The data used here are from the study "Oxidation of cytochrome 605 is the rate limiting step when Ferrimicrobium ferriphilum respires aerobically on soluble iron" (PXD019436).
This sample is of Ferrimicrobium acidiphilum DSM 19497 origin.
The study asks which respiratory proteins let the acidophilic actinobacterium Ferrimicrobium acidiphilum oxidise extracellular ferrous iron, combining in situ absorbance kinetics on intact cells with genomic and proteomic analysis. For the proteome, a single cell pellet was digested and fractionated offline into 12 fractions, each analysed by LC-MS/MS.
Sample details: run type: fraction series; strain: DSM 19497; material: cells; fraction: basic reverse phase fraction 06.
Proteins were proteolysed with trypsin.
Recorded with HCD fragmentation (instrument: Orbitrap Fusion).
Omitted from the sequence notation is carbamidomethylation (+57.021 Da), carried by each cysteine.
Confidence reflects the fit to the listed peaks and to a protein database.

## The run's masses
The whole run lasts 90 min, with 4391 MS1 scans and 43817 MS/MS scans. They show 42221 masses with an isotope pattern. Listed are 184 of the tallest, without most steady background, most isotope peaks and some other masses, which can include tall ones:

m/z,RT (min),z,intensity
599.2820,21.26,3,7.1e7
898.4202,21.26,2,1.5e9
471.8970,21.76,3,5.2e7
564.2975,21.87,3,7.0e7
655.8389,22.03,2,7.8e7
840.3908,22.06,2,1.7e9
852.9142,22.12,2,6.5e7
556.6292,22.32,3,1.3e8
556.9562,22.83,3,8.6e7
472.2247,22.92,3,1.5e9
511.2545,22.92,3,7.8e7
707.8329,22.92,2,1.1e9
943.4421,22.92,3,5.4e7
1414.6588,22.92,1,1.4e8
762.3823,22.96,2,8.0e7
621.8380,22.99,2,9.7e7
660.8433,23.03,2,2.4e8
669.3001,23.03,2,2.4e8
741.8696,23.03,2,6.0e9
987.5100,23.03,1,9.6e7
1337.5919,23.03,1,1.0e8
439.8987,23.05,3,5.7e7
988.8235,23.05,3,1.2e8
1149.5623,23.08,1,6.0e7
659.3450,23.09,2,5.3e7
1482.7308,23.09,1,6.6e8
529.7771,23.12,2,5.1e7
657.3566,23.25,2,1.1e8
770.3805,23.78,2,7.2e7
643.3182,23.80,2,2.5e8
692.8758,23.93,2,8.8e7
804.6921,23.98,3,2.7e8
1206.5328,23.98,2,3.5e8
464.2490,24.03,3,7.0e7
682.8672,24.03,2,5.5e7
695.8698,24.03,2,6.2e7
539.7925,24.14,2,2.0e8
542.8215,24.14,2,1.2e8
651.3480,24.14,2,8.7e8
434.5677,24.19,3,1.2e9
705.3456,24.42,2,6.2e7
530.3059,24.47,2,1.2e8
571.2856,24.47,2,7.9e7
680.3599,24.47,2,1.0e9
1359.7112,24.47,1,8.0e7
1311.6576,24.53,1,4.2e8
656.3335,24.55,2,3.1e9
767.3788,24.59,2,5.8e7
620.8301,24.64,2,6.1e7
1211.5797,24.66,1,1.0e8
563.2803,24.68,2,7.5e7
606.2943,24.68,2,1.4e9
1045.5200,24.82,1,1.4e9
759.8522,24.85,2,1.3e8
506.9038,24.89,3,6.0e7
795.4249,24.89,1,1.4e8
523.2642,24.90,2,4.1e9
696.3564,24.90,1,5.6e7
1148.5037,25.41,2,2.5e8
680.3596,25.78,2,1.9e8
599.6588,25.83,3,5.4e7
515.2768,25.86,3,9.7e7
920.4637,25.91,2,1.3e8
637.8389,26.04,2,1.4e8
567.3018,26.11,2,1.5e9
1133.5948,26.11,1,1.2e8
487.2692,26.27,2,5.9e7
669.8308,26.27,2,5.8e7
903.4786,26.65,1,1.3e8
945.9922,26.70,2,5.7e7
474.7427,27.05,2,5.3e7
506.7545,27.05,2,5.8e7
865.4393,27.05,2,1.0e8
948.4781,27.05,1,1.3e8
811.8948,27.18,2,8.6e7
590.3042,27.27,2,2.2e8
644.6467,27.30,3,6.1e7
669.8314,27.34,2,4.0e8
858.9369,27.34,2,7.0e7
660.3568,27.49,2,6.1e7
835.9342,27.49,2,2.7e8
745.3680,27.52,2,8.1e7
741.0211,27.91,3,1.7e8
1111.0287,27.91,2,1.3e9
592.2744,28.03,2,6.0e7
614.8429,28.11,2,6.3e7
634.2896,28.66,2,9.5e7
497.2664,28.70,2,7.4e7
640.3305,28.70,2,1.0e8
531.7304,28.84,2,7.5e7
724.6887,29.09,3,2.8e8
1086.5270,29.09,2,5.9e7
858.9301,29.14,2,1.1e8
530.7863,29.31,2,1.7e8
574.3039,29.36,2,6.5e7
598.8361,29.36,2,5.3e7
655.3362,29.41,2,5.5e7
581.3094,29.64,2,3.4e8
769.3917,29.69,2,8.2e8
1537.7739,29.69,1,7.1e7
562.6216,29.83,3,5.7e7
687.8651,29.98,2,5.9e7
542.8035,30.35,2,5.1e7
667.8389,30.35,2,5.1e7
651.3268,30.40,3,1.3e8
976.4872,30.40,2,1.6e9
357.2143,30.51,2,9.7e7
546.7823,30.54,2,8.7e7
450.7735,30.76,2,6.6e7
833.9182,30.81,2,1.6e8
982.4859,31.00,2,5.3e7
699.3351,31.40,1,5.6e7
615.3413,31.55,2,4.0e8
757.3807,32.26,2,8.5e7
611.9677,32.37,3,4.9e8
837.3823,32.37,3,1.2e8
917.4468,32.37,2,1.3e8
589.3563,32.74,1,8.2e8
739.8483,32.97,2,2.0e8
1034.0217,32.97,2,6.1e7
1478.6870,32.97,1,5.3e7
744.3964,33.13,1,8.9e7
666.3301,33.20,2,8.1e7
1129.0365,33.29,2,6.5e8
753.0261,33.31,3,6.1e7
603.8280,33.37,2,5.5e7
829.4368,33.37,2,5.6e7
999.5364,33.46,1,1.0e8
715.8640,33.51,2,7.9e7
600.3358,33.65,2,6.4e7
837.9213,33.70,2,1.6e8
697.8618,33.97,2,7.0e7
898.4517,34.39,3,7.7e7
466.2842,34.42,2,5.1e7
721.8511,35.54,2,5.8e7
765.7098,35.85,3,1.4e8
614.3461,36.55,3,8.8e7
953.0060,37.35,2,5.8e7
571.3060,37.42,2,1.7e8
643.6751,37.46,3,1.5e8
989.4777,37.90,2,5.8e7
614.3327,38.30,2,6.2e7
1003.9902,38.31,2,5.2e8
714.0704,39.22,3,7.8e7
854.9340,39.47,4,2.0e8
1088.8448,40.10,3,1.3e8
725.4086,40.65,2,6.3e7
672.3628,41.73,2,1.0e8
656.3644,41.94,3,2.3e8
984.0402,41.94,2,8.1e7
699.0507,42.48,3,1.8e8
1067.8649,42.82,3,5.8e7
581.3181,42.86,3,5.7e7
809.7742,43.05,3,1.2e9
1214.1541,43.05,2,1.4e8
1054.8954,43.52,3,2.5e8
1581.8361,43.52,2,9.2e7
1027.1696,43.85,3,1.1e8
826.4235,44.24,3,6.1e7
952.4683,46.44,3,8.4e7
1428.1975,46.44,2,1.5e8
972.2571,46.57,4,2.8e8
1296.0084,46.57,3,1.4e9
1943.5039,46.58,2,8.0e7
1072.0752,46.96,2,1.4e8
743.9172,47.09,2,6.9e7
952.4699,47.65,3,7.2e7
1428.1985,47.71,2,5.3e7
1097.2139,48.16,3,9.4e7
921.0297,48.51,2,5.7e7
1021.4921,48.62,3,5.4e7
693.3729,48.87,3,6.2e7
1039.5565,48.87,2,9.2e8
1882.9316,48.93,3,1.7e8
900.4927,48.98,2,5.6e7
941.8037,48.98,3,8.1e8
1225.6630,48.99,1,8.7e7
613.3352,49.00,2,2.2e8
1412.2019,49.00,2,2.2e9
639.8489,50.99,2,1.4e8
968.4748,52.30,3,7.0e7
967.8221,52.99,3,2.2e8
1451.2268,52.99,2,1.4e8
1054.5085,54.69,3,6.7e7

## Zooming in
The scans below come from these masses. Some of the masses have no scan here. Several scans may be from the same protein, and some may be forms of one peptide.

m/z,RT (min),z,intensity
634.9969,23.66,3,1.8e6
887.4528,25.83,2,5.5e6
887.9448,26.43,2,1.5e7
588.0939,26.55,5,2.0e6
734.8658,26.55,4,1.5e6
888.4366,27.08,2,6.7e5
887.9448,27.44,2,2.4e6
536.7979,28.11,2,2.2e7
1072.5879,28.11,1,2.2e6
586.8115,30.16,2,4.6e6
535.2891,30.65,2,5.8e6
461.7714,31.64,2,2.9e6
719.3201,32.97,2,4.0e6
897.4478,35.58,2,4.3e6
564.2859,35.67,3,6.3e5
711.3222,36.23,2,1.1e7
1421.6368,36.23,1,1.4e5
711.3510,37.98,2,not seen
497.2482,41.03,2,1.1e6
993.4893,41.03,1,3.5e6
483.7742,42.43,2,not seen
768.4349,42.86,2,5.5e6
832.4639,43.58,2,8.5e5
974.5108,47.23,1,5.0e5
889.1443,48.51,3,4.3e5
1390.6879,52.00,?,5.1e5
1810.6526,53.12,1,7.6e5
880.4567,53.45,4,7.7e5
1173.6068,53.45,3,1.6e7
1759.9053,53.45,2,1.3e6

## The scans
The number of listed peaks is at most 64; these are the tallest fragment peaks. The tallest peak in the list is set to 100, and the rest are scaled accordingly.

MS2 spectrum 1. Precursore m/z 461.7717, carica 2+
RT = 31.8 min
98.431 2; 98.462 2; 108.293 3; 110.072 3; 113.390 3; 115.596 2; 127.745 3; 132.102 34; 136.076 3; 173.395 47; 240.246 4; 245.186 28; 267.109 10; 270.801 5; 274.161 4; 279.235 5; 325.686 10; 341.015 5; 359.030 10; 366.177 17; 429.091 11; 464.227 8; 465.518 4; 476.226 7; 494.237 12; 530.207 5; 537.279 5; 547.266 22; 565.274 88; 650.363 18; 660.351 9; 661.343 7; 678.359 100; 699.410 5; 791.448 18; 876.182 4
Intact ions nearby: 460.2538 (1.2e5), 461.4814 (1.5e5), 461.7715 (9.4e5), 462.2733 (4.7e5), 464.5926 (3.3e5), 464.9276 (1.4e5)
Hits:
#1 EHVQAIIL (0.99)
Annotated peaks: 132.102 [y1]; 245.186 [y2]; 267.109 [b2]; 366.177 [b3]; 494.237 [b4]; 565.274 [b5]; 678.359 [b6]; 791.448 [b7]; 476.226 [b4-H2O]; 547.266 [b5-H2O]; 660.351 [b6-H2O]; 537.279 [a5]; 650.363 [a6]; 110.072 [immonium H]

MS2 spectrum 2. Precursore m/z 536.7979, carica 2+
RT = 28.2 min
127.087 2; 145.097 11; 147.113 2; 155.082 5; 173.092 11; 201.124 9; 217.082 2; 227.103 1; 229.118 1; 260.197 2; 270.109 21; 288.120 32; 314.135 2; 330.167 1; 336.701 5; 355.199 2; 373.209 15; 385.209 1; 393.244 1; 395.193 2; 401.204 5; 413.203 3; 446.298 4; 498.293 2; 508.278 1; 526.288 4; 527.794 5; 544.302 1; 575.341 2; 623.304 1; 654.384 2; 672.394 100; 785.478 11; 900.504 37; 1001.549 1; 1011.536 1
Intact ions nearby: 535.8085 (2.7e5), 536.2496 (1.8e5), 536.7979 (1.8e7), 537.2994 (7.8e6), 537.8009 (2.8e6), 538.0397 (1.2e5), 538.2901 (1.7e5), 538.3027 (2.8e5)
Hits:
#1 ATN[Deamidated]IPESVLK (0.99)
Annotated peaks: 147.113 [y1]; 260.197 [y2]; 446.298 [y4]; 575.341 [y5]; 672.394 [y6]; 336.701 [y6(2+)]; 785.478 [y7]; 393.244 [y7(2+)]; 900.504 [y8]; 1001.549 [y9]; 173.092 [b2]; 288.120 [b3]; 401.204 [b4]; 654.384 [y6-H2O]; 155.082 [b2-H2O]; 270.109 [b3-H2O]; 145.097 [a2]; 373.209 [a4]; 527.794 [prec-H2O(2+)]; 201.124 [int N[Deamidated]I-CO]; 217.082 [int TN[Deamidated]]; 227.103 [int PE]; 229.118 [int N[Deamidated]I]; 314.135 [int PES]; 330.167 [int TN[Deamidated]I]; 413.203 [int PESV]; 526.288 [int PESVL]

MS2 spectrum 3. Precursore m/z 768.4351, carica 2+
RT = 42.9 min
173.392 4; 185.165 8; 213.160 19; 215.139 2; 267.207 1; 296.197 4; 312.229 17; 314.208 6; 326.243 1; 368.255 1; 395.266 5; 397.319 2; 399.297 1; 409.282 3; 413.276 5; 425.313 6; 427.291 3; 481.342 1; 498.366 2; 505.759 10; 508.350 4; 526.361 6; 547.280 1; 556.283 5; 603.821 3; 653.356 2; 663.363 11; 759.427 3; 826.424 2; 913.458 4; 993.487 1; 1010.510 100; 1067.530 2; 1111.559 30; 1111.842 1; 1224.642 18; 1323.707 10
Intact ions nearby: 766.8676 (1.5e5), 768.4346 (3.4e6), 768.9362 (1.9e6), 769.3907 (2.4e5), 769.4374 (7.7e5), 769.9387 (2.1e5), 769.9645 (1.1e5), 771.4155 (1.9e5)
Hits:
#1 VIVLTPSYPPFFR (0.99)
Annotated peaks: 663.363 [y5]; 826.424 [y6]; 913.458 [y7]; 1010.510 [y8]; 505.759 [y8(2+)]; 1111.559 [y9]; 556.283 [y9(2+)]; 1224.642 [y10]; 1323.707 [y11]; 213.160 [b2]; 312.229 [b3]; 425.313 [b4]; 526.361 [b5]; 993.487 [y8-NH3]; 547.280 [y9-H2O(2+)]; 603.821 [y10-H2O(2+)]; 653.356 [y11-H2O(2+)]; 508.350 [b5-H2O]; 185.165 [a2]; 397.319 [a4]; 498.366 [a5]; 759.427 [prec-H2O(2+)]; 215.139 [int LT]; 296.197 [int VLT-H2O]; 314.208 [int VLT]; 326.243 [int IVL]; 427.291 [int IVLT]

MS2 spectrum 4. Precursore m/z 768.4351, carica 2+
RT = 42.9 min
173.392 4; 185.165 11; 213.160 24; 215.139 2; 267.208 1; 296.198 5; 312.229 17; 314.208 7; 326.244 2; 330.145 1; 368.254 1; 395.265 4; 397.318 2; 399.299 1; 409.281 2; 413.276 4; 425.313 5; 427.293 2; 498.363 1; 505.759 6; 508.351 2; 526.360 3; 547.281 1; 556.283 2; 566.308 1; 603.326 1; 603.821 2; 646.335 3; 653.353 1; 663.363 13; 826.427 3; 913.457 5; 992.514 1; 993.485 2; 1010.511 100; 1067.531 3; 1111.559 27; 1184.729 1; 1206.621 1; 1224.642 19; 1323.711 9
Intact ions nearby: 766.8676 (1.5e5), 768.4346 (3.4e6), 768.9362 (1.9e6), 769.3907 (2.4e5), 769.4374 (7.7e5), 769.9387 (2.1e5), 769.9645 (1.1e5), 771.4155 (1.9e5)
Same precursor as scan 3 and at about the same time. Recurring here: scan 3's y6, y7, y8, y8(2+), y9, y9(2+), y10 and y11.
Hits:
#1 VIVLTPSYPPFFR (0.99)
Annotated peaks: 566.308 [y4]; 663.363 [y5]; 826.427 [y6]; 913.457 [y7]; 1010.511 [y8]; 505.759 [y8(2+)]; 1111.559 [y9]; 556.283 [y9(2+)]; 1224.642 [y10]; 1323.711 [y11]; 213.160 [b2]; 312.229 [b3]; 425.313 [b4]; 526.360 [b5]; 646.335 [y5-NH3]; 993.485 [y8-NH3]; 547.281 [y9-H2O(2+)]; 1206.621 [y10-H2O]; 603.821 [y10-H2O(2+)]; 653.353 [y11-H2O(2+)]; 508.351 [b5-H2O]; 185.165 [a2]; 397.318 [a4]; 498.363 [a5]; 215.139 [int LT]; 296.198 [int VLT-H2O]; 314.208 [int VLT]; 326.244 [int IVL]; 427.293 [int IVLT]

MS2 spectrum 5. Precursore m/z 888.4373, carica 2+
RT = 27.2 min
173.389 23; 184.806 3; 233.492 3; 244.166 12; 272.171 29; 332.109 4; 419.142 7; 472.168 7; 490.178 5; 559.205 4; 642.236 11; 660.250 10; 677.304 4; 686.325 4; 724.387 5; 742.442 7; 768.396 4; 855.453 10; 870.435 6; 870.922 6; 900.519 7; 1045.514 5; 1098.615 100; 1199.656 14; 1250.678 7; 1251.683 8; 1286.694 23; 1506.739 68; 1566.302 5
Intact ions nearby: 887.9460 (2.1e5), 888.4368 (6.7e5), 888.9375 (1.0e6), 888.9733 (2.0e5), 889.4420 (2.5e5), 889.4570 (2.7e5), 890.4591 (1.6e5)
Hits:
#1 SN[Deamidated]Q[Deamidated]SASTPTSAALGSAVPK (0.90)
Annotated peaks: 244.166 [y2]; 742.442 [y8]; 900.519 [y10]; 1098.615 [y12]; 1199.656 [y13]; 1286.694 [y14]; 332.109 [b3]; 419.142 [b4]; 490.178 [b5]; 472.168 [b5-H2O]; 559.205 [b6-H2O]; 660.250 [b7-H2O]

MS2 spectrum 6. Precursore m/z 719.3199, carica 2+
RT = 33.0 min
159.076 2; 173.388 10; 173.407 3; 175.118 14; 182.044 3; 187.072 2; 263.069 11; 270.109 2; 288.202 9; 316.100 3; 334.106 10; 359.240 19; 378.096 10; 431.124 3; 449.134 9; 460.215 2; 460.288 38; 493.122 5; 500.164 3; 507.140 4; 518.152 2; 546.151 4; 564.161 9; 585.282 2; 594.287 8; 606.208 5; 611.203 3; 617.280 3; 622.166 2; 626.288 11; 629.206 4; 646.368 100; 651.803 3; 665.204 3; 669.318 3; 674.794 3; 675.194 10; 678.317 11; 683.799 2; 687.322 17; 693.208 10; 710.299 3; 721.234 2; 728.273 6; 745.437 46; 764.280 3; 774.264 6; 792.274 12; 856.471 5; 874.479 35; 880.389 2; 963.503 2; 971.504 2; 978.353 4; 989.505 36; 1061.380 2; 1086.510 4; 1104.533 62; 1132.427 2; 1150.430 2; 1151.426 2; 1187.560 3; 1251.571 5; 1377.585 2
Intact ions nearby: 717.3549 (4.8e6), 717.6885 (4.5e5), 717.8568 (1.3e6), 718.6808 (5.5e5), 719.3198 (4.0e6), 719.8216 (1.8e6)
Hits:
#1 ADM[Oxidation]DDEVWTAIR (0.99)
Annotated peaks: 175.118 [y1]; 288.202 [y2]; 359.240 [y3]; 460.288 [y4]; 646.368 [y5]; 745.437 [y6]; 874.479 [y7]; 989.505 [y8]; 1104.533 [y9]; 1251.571 [y10]; 626.288 [y10(2+)]; 683.799 [y11(2+)]; 187.072 [b2]; 334.106 [b3]; 449.134 [b4]; 564.161 [b5]; 693.208 [b6]; 792.274 [b7]; 978.353 [b8]; 1150.430 [b10]; 856.471 [y7-H2O]; 594.287 [y10-CH4SO(2+)]; 617.280 [y10-H2O(2+)]; 651.803 [y11-CH4SO(2+)]; 674.794 [y11-H2O(2+)]; 270.109 [b3-CH4SO]; 316.100 [b3-H2O]; 431.124 [b4-H2O]; 500.164 [b5-CH4SO]; 546.151 [b5-H2O]; 629.206 [b6-CH4SO]; 675.194 [b6-H2O]; 728.273 [b7-CH4SO]; 774.264 [b7-H2O]; 1061.380 [b9-H2O]; 1132.427 [b10-H2O]; 159.076 [a2]; 764.280 [a7]; 687.322 [prec-CH4SO(2+)]; 263.069 [int DM[Oxidation]]; 378.096 [int DM[Oxidation]D]; 493.122 [int DM[Oxidation]DD]; 507.140 [int M[Oxidation]DDE]; 1151.426 [b10 M+1]

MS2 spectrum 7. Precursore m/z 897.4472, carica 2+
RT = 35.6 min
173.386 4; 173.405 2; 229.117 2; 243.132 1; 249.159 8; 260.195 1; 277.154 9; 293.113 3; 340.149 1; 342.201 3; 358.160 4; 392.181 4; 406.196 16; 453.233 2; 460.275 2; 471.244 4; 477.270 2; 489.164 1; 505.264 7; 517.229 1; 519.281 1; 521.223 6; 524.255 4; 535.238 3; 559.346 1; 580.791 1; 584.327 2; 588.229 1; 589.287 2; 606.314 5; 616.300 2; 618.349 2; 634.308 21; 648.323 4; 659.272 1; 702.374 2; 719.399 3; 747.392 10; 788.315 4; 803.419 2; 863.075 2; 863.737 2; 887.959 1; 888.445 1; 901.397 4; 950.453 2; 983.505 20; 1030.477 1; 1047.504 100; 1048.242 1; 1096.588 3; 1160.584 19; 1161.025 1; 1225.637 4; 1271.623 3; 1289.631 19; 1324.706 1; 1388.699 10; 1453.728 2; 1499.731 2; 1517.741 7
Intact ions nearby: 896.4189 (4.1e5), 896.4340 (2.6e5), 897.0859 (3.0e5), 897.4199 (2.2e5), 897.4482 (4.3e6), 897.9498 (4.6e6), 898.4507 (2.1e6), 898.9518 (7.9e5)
Hits:
#1 IYEVEIPM[Oxidation]EDVAEIK (0.99)
Annotated peaks: 260.195 [y2]; 460.275 [y4]; 559.346 [y5]; 803.419 [y7]; 950.453 [y8]; 1047.504 [y9]; 524.255 [y9(2+)]; 1160.584 [y10]; 580.791 [y10(2+)]; 1289.631 [y11]; 1388.699 [y12]; 1517.741 [y13]; 277.154 [b2]; 406.196 [b3]; 505.264 [b4]; 634.308 [b5]; 747.392 [b6]; 983.505 [y9-CH4SO]; 1030.477 [y9-NH3]; 1096.588 [y10-CH4SO]; 1225.637 [y11-CH4SO]; 1271.623 [y11-H2O]; 1324.706 [y12-CH4SO]; 1499.731 [y13-H2O]; 616.300 [b5-H2O]; 249.159 [a2]; 477.270 [a4]; 606.314 [a5]; 719.399 [a6]; 888.445 [prec-H2O(2+)]; 229.117 [int EV]; 243.132 [int EI]; 293.113 [int YE]; 340.149 [int EVE-H2O]; 342.201 [int VEI]; 358.160 [int EVE]; 392.181 [int YEV]; 471.244 [int EVEI]; 489.164 [int PM[Oxidation]ED]; 521.223 [int YEVE]; 588.229 [int PM[Oxidation]EDV]; 659.272 [int PM[Oxidation]EDVA]

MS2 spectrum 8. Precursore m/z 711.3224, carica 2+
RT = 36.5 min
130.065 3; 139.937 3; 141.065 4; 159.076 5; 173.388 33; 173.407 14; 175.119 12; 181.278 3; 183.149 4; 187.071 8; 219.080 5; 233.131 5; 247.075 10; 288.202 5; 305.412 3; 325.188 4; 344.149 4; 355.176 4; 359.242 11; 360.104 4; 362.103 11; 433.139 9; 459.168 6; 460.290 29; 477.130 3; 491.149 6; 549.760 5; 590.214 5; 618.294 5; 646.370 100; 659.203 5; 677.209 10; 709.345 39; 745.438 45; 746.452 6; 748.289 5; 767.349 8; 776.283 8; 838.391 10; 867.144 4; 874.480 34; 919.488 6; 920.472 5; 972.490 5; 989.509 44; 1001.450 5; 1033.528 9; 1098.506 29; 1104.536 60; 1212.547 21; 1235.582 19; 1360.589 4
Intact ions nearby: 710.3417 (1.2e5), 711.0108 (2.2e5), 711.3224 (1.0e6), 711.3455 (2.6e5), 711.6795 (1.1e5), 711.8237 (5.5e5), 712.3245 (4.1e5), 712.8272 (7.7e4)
Relative to scan 6, this peptide measures about 15.99 Da lighter. The peaks in common include that scan's y2, y3, y4, y5, y6, y7, y8 and y9. Shifted by that mass, divided by the ion's charge: that scan's b4 to 433.139, b6 to 677.209, b7 to 776.283, y10 to 1235.582, y10(2+) to 618.294.
Hits:
#1 ADMDDEVWTAIR (0.99)
Annotated peaks: 175.119 [y1]; 288.202 [y2]; 359.242 [y3]; 460.290 [y4]; 646.370 [y5]; 745.438 [y6]; 874.480 [y7]; 989.509 [y8]; 1104.536 [y9]; 1235.582 [y10]; 618.294 [y10(2+)]; 187.071 [b2]; 433.139 [b4]; 677.209 [b6]; 776.283 [b7]; 972.490 [y8-NH3]; 659.203 [b6-H2O]; 159.076 [a2]; 748.289 [a7]; 219.080 [int DM-CO]; 247.075 [int DM]; 344.149 [int DEV]; 360.104 [int DDE]; 362.103 [int DMD]; 477.130 [int DMDD]; 491.149 [int MDDE]

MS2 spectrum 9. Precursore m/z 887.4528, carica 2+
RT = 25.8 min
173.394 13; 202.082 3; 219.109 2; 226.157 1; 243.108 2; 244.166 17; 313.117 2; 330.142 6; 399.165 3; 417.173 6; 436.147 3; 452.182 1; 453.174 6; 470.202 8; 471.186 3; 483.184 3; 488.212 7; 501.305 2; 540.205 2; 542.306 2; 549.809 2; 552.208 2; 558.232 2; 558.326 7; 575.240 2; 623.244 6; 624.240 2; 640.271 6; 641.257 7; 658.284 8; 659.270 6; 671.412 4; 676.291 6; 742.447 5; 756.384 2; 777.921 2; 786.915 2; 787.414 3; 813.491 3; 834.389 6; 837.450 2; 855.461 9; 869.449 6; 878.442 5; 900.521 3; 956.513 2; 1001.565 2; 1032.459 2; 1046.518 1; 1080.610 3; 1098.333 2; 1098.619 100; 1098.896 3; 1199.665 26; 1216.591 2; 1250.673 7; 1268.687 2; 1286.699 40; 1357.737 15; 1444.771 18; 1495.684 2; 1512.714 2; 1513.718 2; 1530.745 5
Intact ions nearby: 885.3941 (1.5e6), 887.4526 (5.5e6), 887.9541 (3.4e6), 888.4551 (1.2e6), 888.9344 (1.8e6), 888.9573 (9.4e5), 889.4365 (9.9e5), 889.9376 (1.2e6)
Relative to scan 5, this peptide measures about 1.97 Da lighter. Recurring here: that scan's y2, y8, y10, y12, y13 and y14. Shifted by that mass: scan 5's b3 to 330.142, b4 to 417.173, b5 to 488.212.
Hits:
#1 SNQSASTPTSAALGSAVPK (0.99)
Annotated peaks: 244.166 [y2]; 501.305 [y5]; 558.326 [y6]; 671.412 [y7]; 742.447 [y8]; 813.491 [y9]; 900.521 [y10]; 1001.565 [y11]; 1098.619 [y12]; 549.809 [y12(2+)]; 1199.665 [y13]; 1286.699 [y14]; 1357.737 [y15]; 1444.771 [y16]; 786.915 [y17(2+)]; 202.082 [b2]; 330.142 [b3]; 417.173 [b4]; 488.212 [b5]; 575.240 [b6]; 676.291 [b7]; 1032.459 [b11]; 1216.591 [b13]; 1530.745 [b17]; 226.157 [y2-H2O]; 1080.610 [y12-H2O]; 1268.687 [y14-H2O]; 313.117 [b3-NH3]; 399.165 [b4-H2O]; 470.202 [b5-H2O]; 471.186 [b5-NH3]; 658.284 [b7-H2O]; 659.270 [b7-NH3]; 1513.718 [b17-NH3]; 878.442 [prec-H2O(2+)]; 243.108 [int NQ]; 787.414 [y17(2+) M+1]

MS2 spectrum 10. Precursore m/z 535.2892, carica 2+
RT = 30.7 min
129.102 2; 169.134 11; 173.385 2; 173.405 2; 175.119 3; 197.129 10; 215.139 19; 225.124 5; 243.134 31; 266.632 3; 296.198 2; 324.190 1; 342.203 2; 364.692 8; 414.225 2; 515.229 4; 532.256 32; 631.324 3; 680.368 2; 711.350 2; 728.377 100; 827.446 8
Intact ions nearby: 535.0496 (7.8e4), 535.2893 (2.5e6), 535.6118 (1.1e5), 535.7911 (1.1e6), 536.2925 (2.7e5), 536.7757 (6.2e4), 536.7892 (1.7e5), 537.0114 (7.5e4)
Hits:
#1 ELVPVPMQ[Deamidated]R (0.95)
Annotated peaks: 175.119 [y1]; 532.256 [y4]; 266.632 [y4(2+)]; 631.324 [y5]; 728.377 [y6]; 364.692 [y6(2+)]; 827.446 [y7]; 414.225 [y7(2+)]; 243.134 [b2]; 342.203 [b3]; 515.229 [y4-NH3]; 711.350 [y6-NH3]; 225.124 [b2-H2O]; 324.190 [b3-H2O]; 215.139 [a2]; 169.134 [int VP-CO]; 197.129 [int VP]; 296.198 [int VPV]

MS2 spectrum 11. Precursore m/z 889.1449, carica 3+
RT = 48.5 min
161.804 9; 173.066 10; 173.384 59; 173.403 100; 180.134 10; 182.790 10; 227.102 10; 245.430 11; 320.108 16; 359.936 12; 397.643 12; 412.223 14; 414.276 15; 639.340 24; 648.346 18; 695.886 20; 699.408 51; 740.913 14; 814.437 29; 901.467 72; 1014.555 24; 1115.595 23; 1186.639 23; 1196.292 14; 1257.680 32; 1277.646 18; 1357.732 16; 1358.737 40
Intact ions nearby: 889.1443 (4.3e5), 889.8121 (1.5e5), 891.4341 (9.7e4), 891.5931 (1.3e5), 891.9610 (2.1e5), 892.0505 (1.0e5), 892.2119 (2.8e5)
Hits:
#1 SPQVLAGLNWQTIAATLSDPTSPVAK (0.90)
Annotated peaks: 414.276 [y4]; 699.408 [y7]; 814.437 [y8]; 901.467 [y9]; 1014.555 [y10]; 1115.595 [y11]; 1186.639 [y12]; 1257.680 [y13]; 412.223 [b4]

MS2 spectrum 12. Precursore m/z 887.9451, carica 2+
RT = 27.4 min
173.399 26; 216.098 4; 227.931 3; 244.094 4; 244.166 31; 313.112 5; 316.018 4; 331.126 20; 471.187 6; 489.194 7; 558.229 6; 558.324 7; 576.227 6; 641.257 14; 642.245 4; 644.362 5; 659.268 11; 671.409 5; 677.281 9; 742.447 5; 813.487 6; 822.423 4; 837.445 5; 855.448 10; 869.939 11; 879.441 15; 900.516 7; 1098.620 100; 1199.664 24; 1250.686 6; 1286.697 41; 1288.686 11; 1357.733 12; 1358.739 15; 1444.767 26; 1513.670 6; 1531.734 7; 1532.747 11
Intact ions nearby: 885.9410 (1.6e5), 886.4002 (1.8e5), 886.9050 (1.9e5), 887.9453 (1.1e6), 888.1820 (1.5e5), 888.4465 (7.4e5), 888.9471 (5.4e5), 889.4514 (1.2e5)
Against scan 5, the neutral mass is about 0.98 Da lighter. Recurring here: that scan's y2, y8, y10, y12, y13 and y14. Shifted by that mass: that scan's b3 to 331.126, b5 to 489.194.
Hits:
#1 SN[Deamidated]QSASTPTSAALGSAVPK (0.70)
#2 SNQ[Deamidated]SASTPTSAALGSAVPK (0.25)
Positional isomers that this scan does not fully resolve.
Annotated peaks under the best match: 244.166 [y2]; 558.324 [y6]; 671.409 [y7]; 742.447 [y8]; 813.487 [y9]; 900.516 [y10]; 1098.620 [y12]; 1199.664 [y13]; 1286.697 [y14]; 1357.733 [y15]; 1444.767 [y16]; 331.126 [b3]; 489.194 [b5]; 576.227 [b6]; 677.281 [b7]; 1531.734 [b17]; 313.112 [b3-H2O]; 471.187 [b5-H2O]; 659.268 [b7-H2O]; 879.441 [prec-NH3(2+)]; 216.098 [int QS]; 244.094 [int N[Deamidated]Q]; 1358.739 [y15 M+1]; 1532.747 [b17 M+1]

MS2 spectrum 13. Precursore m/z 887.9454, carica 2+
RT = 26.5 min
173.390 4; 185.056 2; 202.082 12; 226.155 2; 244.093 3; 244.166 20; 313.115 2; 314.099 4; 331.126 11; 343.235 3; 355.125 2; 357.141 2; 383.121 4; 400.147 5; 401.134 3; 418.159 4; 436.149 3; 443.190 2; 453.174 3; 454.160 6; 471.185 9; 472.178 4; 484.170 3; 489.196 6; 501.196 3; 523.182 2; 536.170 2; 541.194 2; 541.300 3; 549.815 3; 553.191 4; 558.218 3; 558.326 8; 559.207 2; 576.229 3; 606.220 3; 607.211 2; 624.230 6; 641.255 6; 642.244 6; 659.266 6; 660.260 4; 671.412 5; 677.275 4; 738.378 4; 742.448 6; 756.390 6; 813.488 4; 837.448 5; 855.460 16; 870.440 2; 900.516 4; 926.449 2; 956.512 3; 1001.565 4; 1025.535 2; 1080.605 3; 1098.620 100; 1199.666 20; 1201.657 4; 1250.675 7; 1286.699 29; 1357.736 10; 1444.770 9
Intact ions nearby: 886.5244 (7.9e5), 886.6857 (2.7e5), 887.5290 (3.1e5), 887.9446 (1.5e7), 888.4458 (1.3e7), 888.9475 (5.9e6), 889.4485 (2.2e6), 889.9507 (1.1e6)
Relative to scan 5, this peptide measures about 0.98 Da lighter. Recurring here: scan 5's y2, y8, y10, y12, y13 and y14. Moved by the same mass: that scan's b3 to 331.126, b4 to 418.159, b5 to 489.196.
Hits:
#1 SNQ[Deamidated]SASTPTSAALGSAVPK (0.90)
#2 SN[Deamidated]QSASTPTSAALGSAVPK (0.10)
Positional isomers that this scan does not fully resolve.
Annotated peaks under the best match: 244.166 [y2]; 343.235 [y3]; 558.326 [y6]; 671.412 [y7]; 742.448 [y8]; 813.488 [y9]; 900.516 [y10]; 1001.565 [y11]; 1098.620 [y12]; 549.815 [y12(2+)]; 1199.666 [y13]; 1286.699 [y14]; 1357.736 [y15]; 1444.770 [y16]; 202.082 [b2]; 331.126 [b3]; 418.159 [b4]; 489.196 [b5]; 576.229 [b6]; 677.275 [b7]; 226.155 [y2-H2O]; 541.300 [y6-NH3]; 1080.605 [y12-H2O]; 185.056 [b2-NH3]; 313.115 [b3-H2O]; 314.099 [b3-NH3]; 400.147 [b4-H2O]; 401.134 [b4-NH3]; 471.185 [b5-H2O]; 558.218 [b6-H2O]; 559.207 [b6-NH3]; 659.266 [b7-H2O]; 244.093 [int NQ[Deamidated]]

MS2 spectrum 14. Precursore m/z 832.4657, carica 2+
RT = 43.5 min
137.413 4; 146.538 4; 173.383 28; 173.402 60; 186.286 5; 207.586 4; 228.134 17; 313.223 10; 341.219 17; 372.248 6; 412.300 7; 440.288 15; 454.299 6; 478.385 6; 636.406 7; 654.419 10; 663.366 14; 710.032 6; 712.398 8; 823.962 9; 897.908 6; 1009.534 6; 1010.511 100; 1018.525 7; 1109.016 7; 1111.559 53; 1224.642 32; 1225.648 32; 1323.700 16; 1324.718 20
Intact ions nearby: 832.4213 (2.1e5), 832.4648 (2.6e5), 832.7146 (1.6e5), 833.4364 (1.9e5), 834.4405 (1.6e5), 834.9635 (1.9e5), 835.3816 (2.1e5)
Compared with scan 3, the neutral mass is about 128.06 Da heavier. The peaks in common include scan 3's y5, y8, y9, y10 and y11. Shifted by that mass: that scan's b2 to 341.219 (b4 here), b3 to 440.288 (b5 here), b5 to 654.419 (b7 here).
Hits:
#1 AGVIVLTPSYPPFFR (0.90)
Annotated peaks: 663.366 [y5]; 1010.511 [y8]; 1111.559 [y9]; 1224.642 [y10]; 1323.700 [y11]; 228.134 [b3]; 341.219 [b4]; 440.288 [b5]; 654.419 [b7]; 636.406 [b7-H2O]; 313.223 [a4]; 1225.648 [y10 M+1]

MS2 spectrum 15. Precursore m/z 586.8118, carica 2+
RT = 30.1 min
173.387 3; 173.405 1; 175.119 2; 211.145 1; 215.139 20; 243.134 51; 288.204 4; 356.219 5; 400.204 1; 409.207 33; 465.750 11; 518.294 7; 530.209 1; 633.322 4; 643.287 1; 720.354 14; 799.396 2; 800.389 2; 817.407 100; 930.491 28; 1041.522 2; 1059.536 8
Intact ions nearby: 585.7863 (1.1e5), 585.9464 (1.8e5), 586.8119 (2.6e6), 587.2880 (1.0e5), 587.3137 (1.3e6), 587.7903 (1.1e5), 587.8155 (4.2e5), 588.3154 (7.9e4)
Hits:
#1 IELPSDTELR (0.99)
Annotated peaks: 175.119 [y1]; 288.204 [y2]; 518.294 [y4]; 633.322 [y5]; 720.354 [y6]; 817.407 [y7]; 409.207 [y7(2+)]; 930.491 [y8]; 465.750 [y8(2+)]; 1059.536 [y9]; 243.134 [b2]; 356.219 [b3]; 799.396 [y7-H2O]; 400.204 [y7-H2O(2+)]; 1041.522 [y9-H2O]; 215.139 [a2]; 211.145 [int LP]; 530.209 [int PSDTE]

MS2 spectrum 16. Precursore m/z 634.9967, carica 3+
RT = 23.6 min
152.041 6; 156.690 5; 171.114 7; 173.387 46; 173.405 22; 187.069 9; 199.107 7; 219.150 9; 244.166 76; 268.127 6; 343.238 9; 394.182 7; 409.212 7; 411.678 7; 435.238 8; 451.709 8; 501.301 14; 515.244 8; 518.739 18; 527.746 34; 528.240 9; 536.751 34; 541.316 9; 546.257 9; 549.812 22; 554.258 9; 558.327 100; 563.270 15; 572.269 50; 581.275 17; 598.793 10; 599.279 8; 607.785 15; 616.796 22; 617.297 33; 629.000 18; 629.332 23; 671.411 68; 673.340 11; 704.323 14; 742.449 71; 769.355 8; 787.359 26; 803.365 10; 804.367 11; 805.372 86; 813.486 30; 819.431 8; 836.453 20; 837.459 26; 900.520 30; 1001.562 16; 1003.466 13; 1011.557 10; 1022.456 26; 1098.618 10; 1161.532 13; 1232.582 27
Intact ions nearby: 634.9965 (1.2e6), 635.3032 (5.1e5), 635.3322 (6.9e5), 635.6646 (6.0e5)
Compared with scan 5, the neutral mass is about 127.11 Da heavier. The peaks in common include scan 5's y2, y8, y10 and y12. Shifted by that mass: that scan's b4 to 546.257 (b5 here), b5 to 617.297 (b6 here).
Hits:
#1 KSNQ[Deamidated]SASTPTSAALGSAVPK (0.50)
#2 KSN[Deamidated]QSASTPTSAALGSAVPK (0.45)
Positional isomers that this scan does not fully resolve.
Annotated peaks under the best match: 244.166 [y2]; 343.238 [y3]; 501.301 [y5]; 558.327 [y6]; 671.411 [y7]; 742.449 [y8]; 813.486 [y9]; 900.520 [y10]; 1001.562 [y11]; 1098.618 [y12]; 549.812 [y12(2+)]; 546.257 [b5]; 617.297 [b6]; 704.323 [b7]; 805.372 [b8]; 1003.466 [b10]; 1161.532 [b12]; 581.275 [b12(2+)]; 1232.582 [b13]; 616.796 [b13(2+)]; 673.340 [b14(2+)]; 199.107 [b2-NH3]; 528.240 [b5-H2O]; 599.279 [b6-H2O]; 787.359 [b8-H2O]; 394.182 [b8-H2O(2+)]; 536.751 [b11-H2O(2+)]; 572.269 [b12-H2O(2+)]; 607.785 [b13-H2O(2+)]; 629.000 [prec-H2O(3+)]; 629.332 [prec-NH3(3+)]; 171.114 [int LG]

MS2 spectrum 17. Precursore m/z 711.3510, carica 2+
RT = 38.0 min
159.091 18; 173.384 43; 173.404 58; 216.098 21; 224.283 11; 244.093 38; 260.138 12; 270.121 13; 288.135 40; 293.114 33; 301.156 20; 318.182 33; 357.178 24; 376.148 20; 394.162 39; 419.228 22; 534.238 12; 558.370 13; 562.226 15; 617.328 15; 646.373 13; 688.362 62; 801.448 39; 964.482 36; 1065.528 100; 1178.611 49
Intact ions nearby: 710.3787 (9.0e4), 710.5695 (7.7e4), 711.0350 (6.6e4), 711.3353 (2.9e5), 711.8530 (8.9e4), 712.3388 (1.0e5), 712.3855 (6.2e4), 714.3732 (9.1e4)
Hits:
#1 NELTM[Dioxidation]IAEIAER (0.90)
Annotated peaks: 617.328 [y5]; 688.362 [y6]; 801.448 [y7]; 964.482 [y8]; 1065.528 [y9]; 1178.611 [y10]; 244.093 [b2]; 357.178 [b3]; 216.098 [a2]

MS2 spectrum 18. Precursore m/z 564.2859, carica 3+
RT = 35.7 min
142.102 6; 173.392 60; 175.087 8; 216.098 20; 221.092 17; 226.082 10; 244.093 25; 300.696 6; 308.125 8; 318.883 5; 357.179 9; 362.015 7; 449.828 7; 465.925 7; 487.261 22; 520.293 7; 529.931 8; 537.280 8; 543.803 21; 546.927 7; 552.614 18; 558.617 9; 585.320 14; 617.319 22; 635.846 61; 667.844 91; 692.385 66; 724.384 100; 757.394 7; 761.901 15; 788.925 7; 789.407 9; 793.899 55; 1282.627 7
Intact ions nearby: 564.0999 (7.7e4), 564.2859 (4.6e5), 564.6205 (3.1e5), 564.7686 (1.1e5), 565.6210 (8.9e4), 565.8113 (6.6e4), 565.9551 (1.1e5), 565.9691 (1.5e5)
Hits:
#1 NELTM[Oxidation]IAEIAERER (0.90)
Annotated peaks: 487.261 [y8(2+)]; 543.803 [y9(2+)]; 617.319 [y10(2+)]; 667.844 [y11(2+)]; 724.384 [y12(2+)]; 244.093 [b2]; 357.179 [b3]; 585.320 [y10-CH4SO(2+)]; 635.846 [y11-CH4SO(2+)]; 692.385 [y12-CH4SO(2+)]; 226.082 [b2-H2O]; 216.098 [a2]; 558.617 [prec-NH3(3+)]

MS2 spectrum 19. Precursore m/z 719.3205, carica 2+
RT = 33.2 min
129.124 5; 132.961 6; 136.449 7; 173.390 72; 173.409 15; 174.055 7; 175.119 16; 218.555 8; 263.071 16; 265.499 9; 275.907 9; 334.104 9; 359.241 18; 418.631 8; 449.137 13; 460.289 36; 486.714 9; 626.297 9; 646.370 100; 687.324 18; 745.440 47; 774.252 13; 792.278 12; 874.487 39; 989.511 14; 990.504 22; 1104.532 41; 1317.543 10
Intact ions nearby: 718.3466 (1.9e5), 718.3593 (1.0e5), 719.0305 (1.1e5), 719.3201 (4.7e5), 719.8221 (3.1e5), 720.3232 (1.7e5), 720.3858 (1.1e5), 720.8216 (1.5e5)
Same precursor as scan 6 and at about the same time. Recurring here: that scan's y3, y4, y5, y6, y7, y8, y9 and y10(2+).
Hits:
#1 ADM[Oxidation]DDEVWTAIR (0.99)
Annotated peaks: 175.119 [y1]; 359.241 [y3]; 460.289 [y4]; 646.370 [y5]; 745.440 [y6]; 874.487 [y7]; 989.511 [y8]; 1104.532 [y9]; 626.297 [y10(2+)]; 334.104 [b3]; 449.137 [b4]; 792.278 [b7]; 774.252 [b7-H2O]; 687.324 [prec-CH4SO(2+)]; 263.071 [int DM[Oxidation]]

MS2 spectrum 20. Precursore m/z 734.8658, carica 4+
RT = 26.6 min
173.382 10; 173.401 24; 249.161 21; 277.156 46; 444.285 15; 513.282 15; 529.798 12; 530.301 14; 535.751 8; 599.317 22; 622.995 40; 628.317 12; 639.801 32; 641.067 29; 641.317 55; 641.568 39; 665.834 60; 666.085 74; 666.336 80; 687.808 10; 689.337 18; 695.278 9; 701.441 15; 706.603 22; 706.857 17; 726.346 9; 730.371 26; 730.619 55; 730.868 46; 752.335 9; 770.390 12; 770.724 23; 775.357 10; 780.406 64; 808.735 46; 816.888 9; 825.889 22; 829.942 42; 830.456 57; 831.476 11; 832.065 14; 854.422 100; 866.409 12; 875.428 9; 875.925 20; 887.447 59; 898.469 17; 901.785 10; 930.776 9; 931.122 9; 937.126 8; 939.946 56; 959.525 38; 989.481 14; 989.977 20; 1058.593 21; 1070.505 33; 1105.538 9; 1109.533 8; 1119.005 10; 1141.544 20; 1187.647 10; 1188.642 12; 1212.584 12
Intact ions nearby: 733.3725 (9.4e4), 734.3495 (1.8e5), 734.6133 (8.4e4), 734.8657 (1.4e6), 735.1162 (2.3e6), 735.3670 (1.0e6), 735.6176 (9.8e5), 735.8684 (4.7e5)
Hits:
#1 LYVHDVNNDAHVGDTVEVEETRPLSK (0.99)
Annotated peaks: 444.285 [y4]; 701.441 [y6]; 959.525 [y8]; 1058.593 [y9]; 529.798 [y9(2+)]; 1187.647 [y10]; 780.406 [y14(2+)]; 829.942 [y15(2+)]; 898.469 [y16(2+)]; 599.317 [y16(3+)]; 622.995 [y17(3+)]; 1105.538 [y20(2+)]; 770.390 [y21(3+)]; 1212.584 [y22(2+)]; 808.735 [y22(3+)]; 854.422 [y23(3+)]; 641.067 [y23(4+)]; 887.447 [y24(3+)]; 665.834 [y24(4+)]; 706.603 [y25(4+)]; 277.156 [b2]; 513.282 [b4]; 628.317 [b5]; 1070.505 [b9]; 535.751 [b9(2+)]; 1141.544 [b10]; 639.801 [b11(2+)]; 689.337 [b12(2+)]; 775.357 [b14(2+)]; 825.889 [b15(2+)]; 875.428 [b16(2+)]; 939.946 [b17(2+)]; 989.481 [b18(2+)]; 901.785 [b24(3+)]; 930.776 [b25(3+)]; 816.888 [b15-H2O(2+)]; 866.409 [b16-H2O(2+)]; 1109.533 [b20-H2O(2+)]; 249.161 [a2]; 730.371 [prec-H2O(4+)]; 730.619 [prec-NH3(4+)]; 530.301 [y9(2+) M+1]; 641.317 [y23(4+) M+1]; 641.568 [y23(4+) M+2]; 666.085 [y24(4+) M+1]; 666.336 [y24(4+) M+2]; 706.857 [y25(4+) M+1]; 730.868 [prec-NH3(4+) M+1]; 770.724 [y21(3+) M+1]; 989.977 [b18(2+) M+1]; 1188.642 [y10 M+1]

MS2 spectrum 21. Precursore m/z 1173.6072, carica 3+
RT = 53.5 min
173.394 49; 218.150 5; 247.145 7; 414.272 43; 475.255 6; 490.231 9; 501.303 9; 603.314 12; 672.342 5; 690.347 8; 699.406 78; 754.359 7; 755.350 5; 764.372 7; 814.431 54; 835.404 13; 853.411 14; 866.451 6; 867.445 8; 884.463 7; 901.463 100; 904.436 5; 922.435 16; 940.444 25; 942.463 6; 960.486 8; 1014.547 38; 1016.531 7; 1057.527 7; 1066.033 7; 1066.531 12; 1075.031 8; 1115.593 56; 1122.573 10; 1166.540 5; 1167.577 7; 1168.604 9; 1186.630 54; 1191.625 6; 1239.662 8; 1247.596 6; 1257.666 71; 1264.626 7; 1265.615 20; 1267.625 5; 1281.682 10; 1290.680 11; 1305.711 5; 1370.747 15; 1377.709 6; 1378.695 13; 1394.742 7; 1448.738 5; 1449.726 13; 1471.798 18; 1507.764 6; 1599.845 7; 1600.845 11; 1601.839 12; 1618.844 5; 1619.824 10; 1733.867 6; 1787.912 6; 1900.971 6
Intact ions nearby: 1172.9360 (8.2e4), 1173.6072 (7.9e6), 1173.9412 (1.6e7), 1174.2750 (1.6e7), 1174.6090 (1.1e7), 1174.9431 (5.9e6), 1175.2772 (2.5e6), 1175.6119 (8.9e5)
Against scan 11, the neutral mass is about 853.39 Da heavier. Recurring here: that scan's y4, y7, y8, y9, y10, y11, y12 and y13. Moved by the same mass: scan 11's b4 to 1265.615 (b12 here).
Hits:
#1 FVIDGASYSPQ[Deamidated]VLAGLNWQTIAATLSDPTSPVAK (0.95)
Annotated peaks: 218.150 [y2]; 414.272 [y4]; 501.303 [y5]; 699.406 [y7]; 814.431 [y8]; 901.463 [y9]; 1014.547 [y10]; 1115.593 [y11]; 1186.630 [y12]; 1257.666 [y13]; 1370.747 [y14]; 1471.798 [y15]; 1599.845 [y16]; 247.145 [b2]; 475.255 [b4]; 603.314 [b6]; 690.347 [b7]; 853.411 [b8]; 940.444 [b9]; 1166.540 [b11]; 1265.615 [b12]; 1378.695 [b13]; 1449.726 [b14]; 1619.824 [b16]; 1733.867 [b17]; 1239.662 [y13-H2O]; 884.463 [y17-H2O(2+)]; 1281.682 [y25-NH3(2+)]; 672.342 [b7-H2O]; 835.404 [b8-H2O]; 922.435 [b9-H2O]; 1247.596 [b12-H2O]; 1601.839 [b16-H2O]; 1600.845 [y16 M+1]

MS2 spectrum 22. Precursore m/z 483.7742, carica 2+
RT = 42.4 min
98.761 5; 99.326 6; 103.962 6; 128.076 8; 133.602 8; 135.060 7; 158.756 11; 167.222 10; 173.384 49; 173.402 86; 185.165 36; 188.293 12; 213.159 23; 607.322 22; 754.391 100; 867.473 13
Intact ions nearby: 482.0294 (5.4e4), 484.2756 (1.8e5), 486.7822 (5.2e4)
Hits:
#1 VLFN[Deamidated]IFGR (0.80)
#2 something unlisted (0.20)
Annotated peaks: 607.322 [y5]; 754.391 [y6]; 867.473 [y7]; 213.159 [b2]; 185.165 [a2]

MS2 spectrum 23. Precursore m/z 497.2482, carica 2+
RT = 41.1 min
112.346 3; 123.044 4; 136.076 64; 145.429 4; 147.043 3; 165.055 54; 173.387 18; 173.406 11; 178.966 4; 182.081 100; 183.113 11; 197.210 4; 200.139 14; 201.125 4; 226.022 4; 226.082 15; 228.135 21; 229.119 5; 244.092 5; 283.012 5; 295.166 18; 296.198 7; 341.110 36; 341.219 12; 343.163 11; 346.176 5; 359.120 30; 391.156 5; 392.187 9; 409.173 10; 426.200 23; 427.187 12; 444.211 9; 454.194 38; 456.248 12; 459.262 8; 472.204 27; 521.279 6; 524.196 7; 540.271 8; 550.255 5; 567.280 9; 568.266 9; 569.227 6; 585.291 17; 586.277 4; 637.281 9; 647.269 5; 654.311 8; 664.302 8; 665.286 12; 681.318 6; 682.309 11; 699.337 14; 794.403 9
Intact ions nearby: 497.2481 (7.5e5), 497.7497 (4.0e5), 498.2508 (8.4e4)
Hits:
#1 ENDLLNLY (0.99)
Annotated peaks: 182.081 [y1]; 295.166 [y2]; 244.092 [b2]; 359.120 [b3]; 472.204 [b4]; 585.291 [b5]; 699.337 [b6]; 392.187 [y3-NH3]; 226.082 [b2-H2O]; 341.110 [b3-H2O]; 454.194 [b4-H2O]; 567.280 [b5-H2O]; 568.266 [b5-NH3]; 681.318 [b6-H2O]; 682.309 [b6-NH3]; 794.403 [b7-H2O]; 444.211 [a4]; 200.139 [int LN-CO]; 201.125 [int DL-CO]; 228.135 [int LN]; 229.119 [int DL]; 341.219 [int LLN]; 343.163 [int NDL]; 456.248 [int NDLL]; 136.076 [immonium Y]

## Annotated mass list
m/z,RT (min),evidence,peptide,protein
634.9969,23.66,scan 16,KSNQ[Deamidated]SASTPTSAALGSAVPK (site uncertain),DUF929 domain-containing protein (A0A0D8FV04)
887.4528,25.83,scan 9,SNQSASTPTSAALGSAVPK,DUF929 domain-containing protein (A0A0D8FV04)
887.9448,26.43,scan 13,SNQ[Deamidated]SASTPTSAALGSAVPK (site uncertain),DUF929 domain-containing protein (A0A0D8FV04)
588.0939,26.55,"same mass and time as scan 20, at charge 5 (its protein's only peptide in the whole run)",LYVHDVNNDAHVGDTVEVEETRPLSK,rpsQ (rests on one peptide)
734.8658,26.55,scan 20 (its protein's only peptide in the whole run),LYVHDVNNDAHVGDTVEVEETRPLSK,rpsQ (rests on one peptide)
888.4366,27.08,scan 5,SN[Deamidated]Q[Deamidated]SASTPTSAALGSAVPK,DUF929 domain-containing protein (A0A0D8FV04)
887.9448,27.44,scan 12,SN[Deamidated]QSASTPTSAALGSAVPK (site uncertain),DUF929 domain-containing protein (A0A0D8FV04)
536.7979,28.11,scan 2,ATN[Deamidated]IPESVLK,DUF929 domain-containing protein (A0A0D8FV04)
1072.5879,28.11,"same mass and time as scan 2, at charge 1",ATN[Deamidated]IPESVLK,DUF929 domain-containing protein (A0A0D8FV04)
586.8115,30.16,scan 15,IELPSDTELR,patB
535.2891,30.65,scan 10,ELVPVPMQ[Deamidated]R,patB
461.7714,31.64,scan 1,EHVQAIIL,patB
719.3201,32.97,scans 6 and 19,ADM[Oxidation]DDEVWTAIR,nusG
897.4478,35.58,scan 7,IYEVEIPM[Oxidation]EDVAEIK,nusG
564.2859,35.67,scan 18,NELTM[Oxidation]IAEIAERER,patB
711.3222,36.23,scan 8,ADMDDEVWTAIR,nusG
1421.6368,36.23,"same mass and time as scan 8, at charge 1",ADMDDEVWTAIR,nusG
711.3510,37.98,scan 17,NELTM[Dioxidation]IAEIAER,patB
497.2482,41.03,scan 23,ENDLLNLY,DUF929 domain-containing protein (A0A0D8FV04)
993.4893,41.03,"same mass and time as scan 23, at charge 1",ENDLLNLY,DUF929 domain-containing protein (A0A0D8FV04)
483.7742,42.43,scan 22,VLFN[Deamidated]IFGR (uncertain),"nusG, if the peptide is right"
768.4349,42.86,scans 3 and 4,VIVLTPSYPPFFR,patB
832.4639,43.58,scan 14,AGVIVLTPSYPPFFR,patB
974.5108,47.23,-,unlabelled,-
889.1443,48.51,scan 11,SPQVLAGLNWQTIAATLSDPTSPVAK,DUF929 domain-containing protein (A0A0D8FV04)
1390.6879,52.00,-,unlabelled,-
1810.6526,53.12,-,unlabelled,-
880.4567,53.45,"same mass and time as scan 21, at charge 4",FVIDGASYSPQ[Deamidated]VLAGLNWQTIAATLSDPTSPVAK,DUF929 domain-containing protein (A0A0D8FV04)
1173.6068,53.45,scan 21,FVIDGASYSPQ[Deamidated]VLAGLNWQTIAATLSDPTSPVAK,DUF929 domain-containing protein (A0A0D8FV04)
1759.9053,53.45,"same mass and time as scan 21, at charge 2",FVIDGASYSPQ[Deamidated]VLAGLNWQTIAATLSDPTSPVAK,DUF929 domain-containing protein (A0A0D8FV04)

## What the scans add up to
- Scans 1, 3, 4, 10, 14, 15, 17 and 18: 7 peptides of cysteine-S-conjugate beta-lyase (patB, A0A0D8FX10). These scans cover residues 112-126, 134-142, 161-168, 182-195 and 248-257 of its 389 residues.
- Scans 2, 5, 9, 11, 12, 13, 16, 21 and 23: 6 peptides of DUF929 domain-containing protein (FEAC_12650, A0A0D8FV04). These scans cover residues 34-53, 59-68, 179-186 and 210-243 of its 280 residues.
- Scans 6, 7, 8 and 19: 2 peptides of Transcription termination/antitermination protein NusG (nusG, A0A0D8FWQ0). These scans cover residues 112-126 and 146-157 of its 257 residues. Scan 22 may belong here too.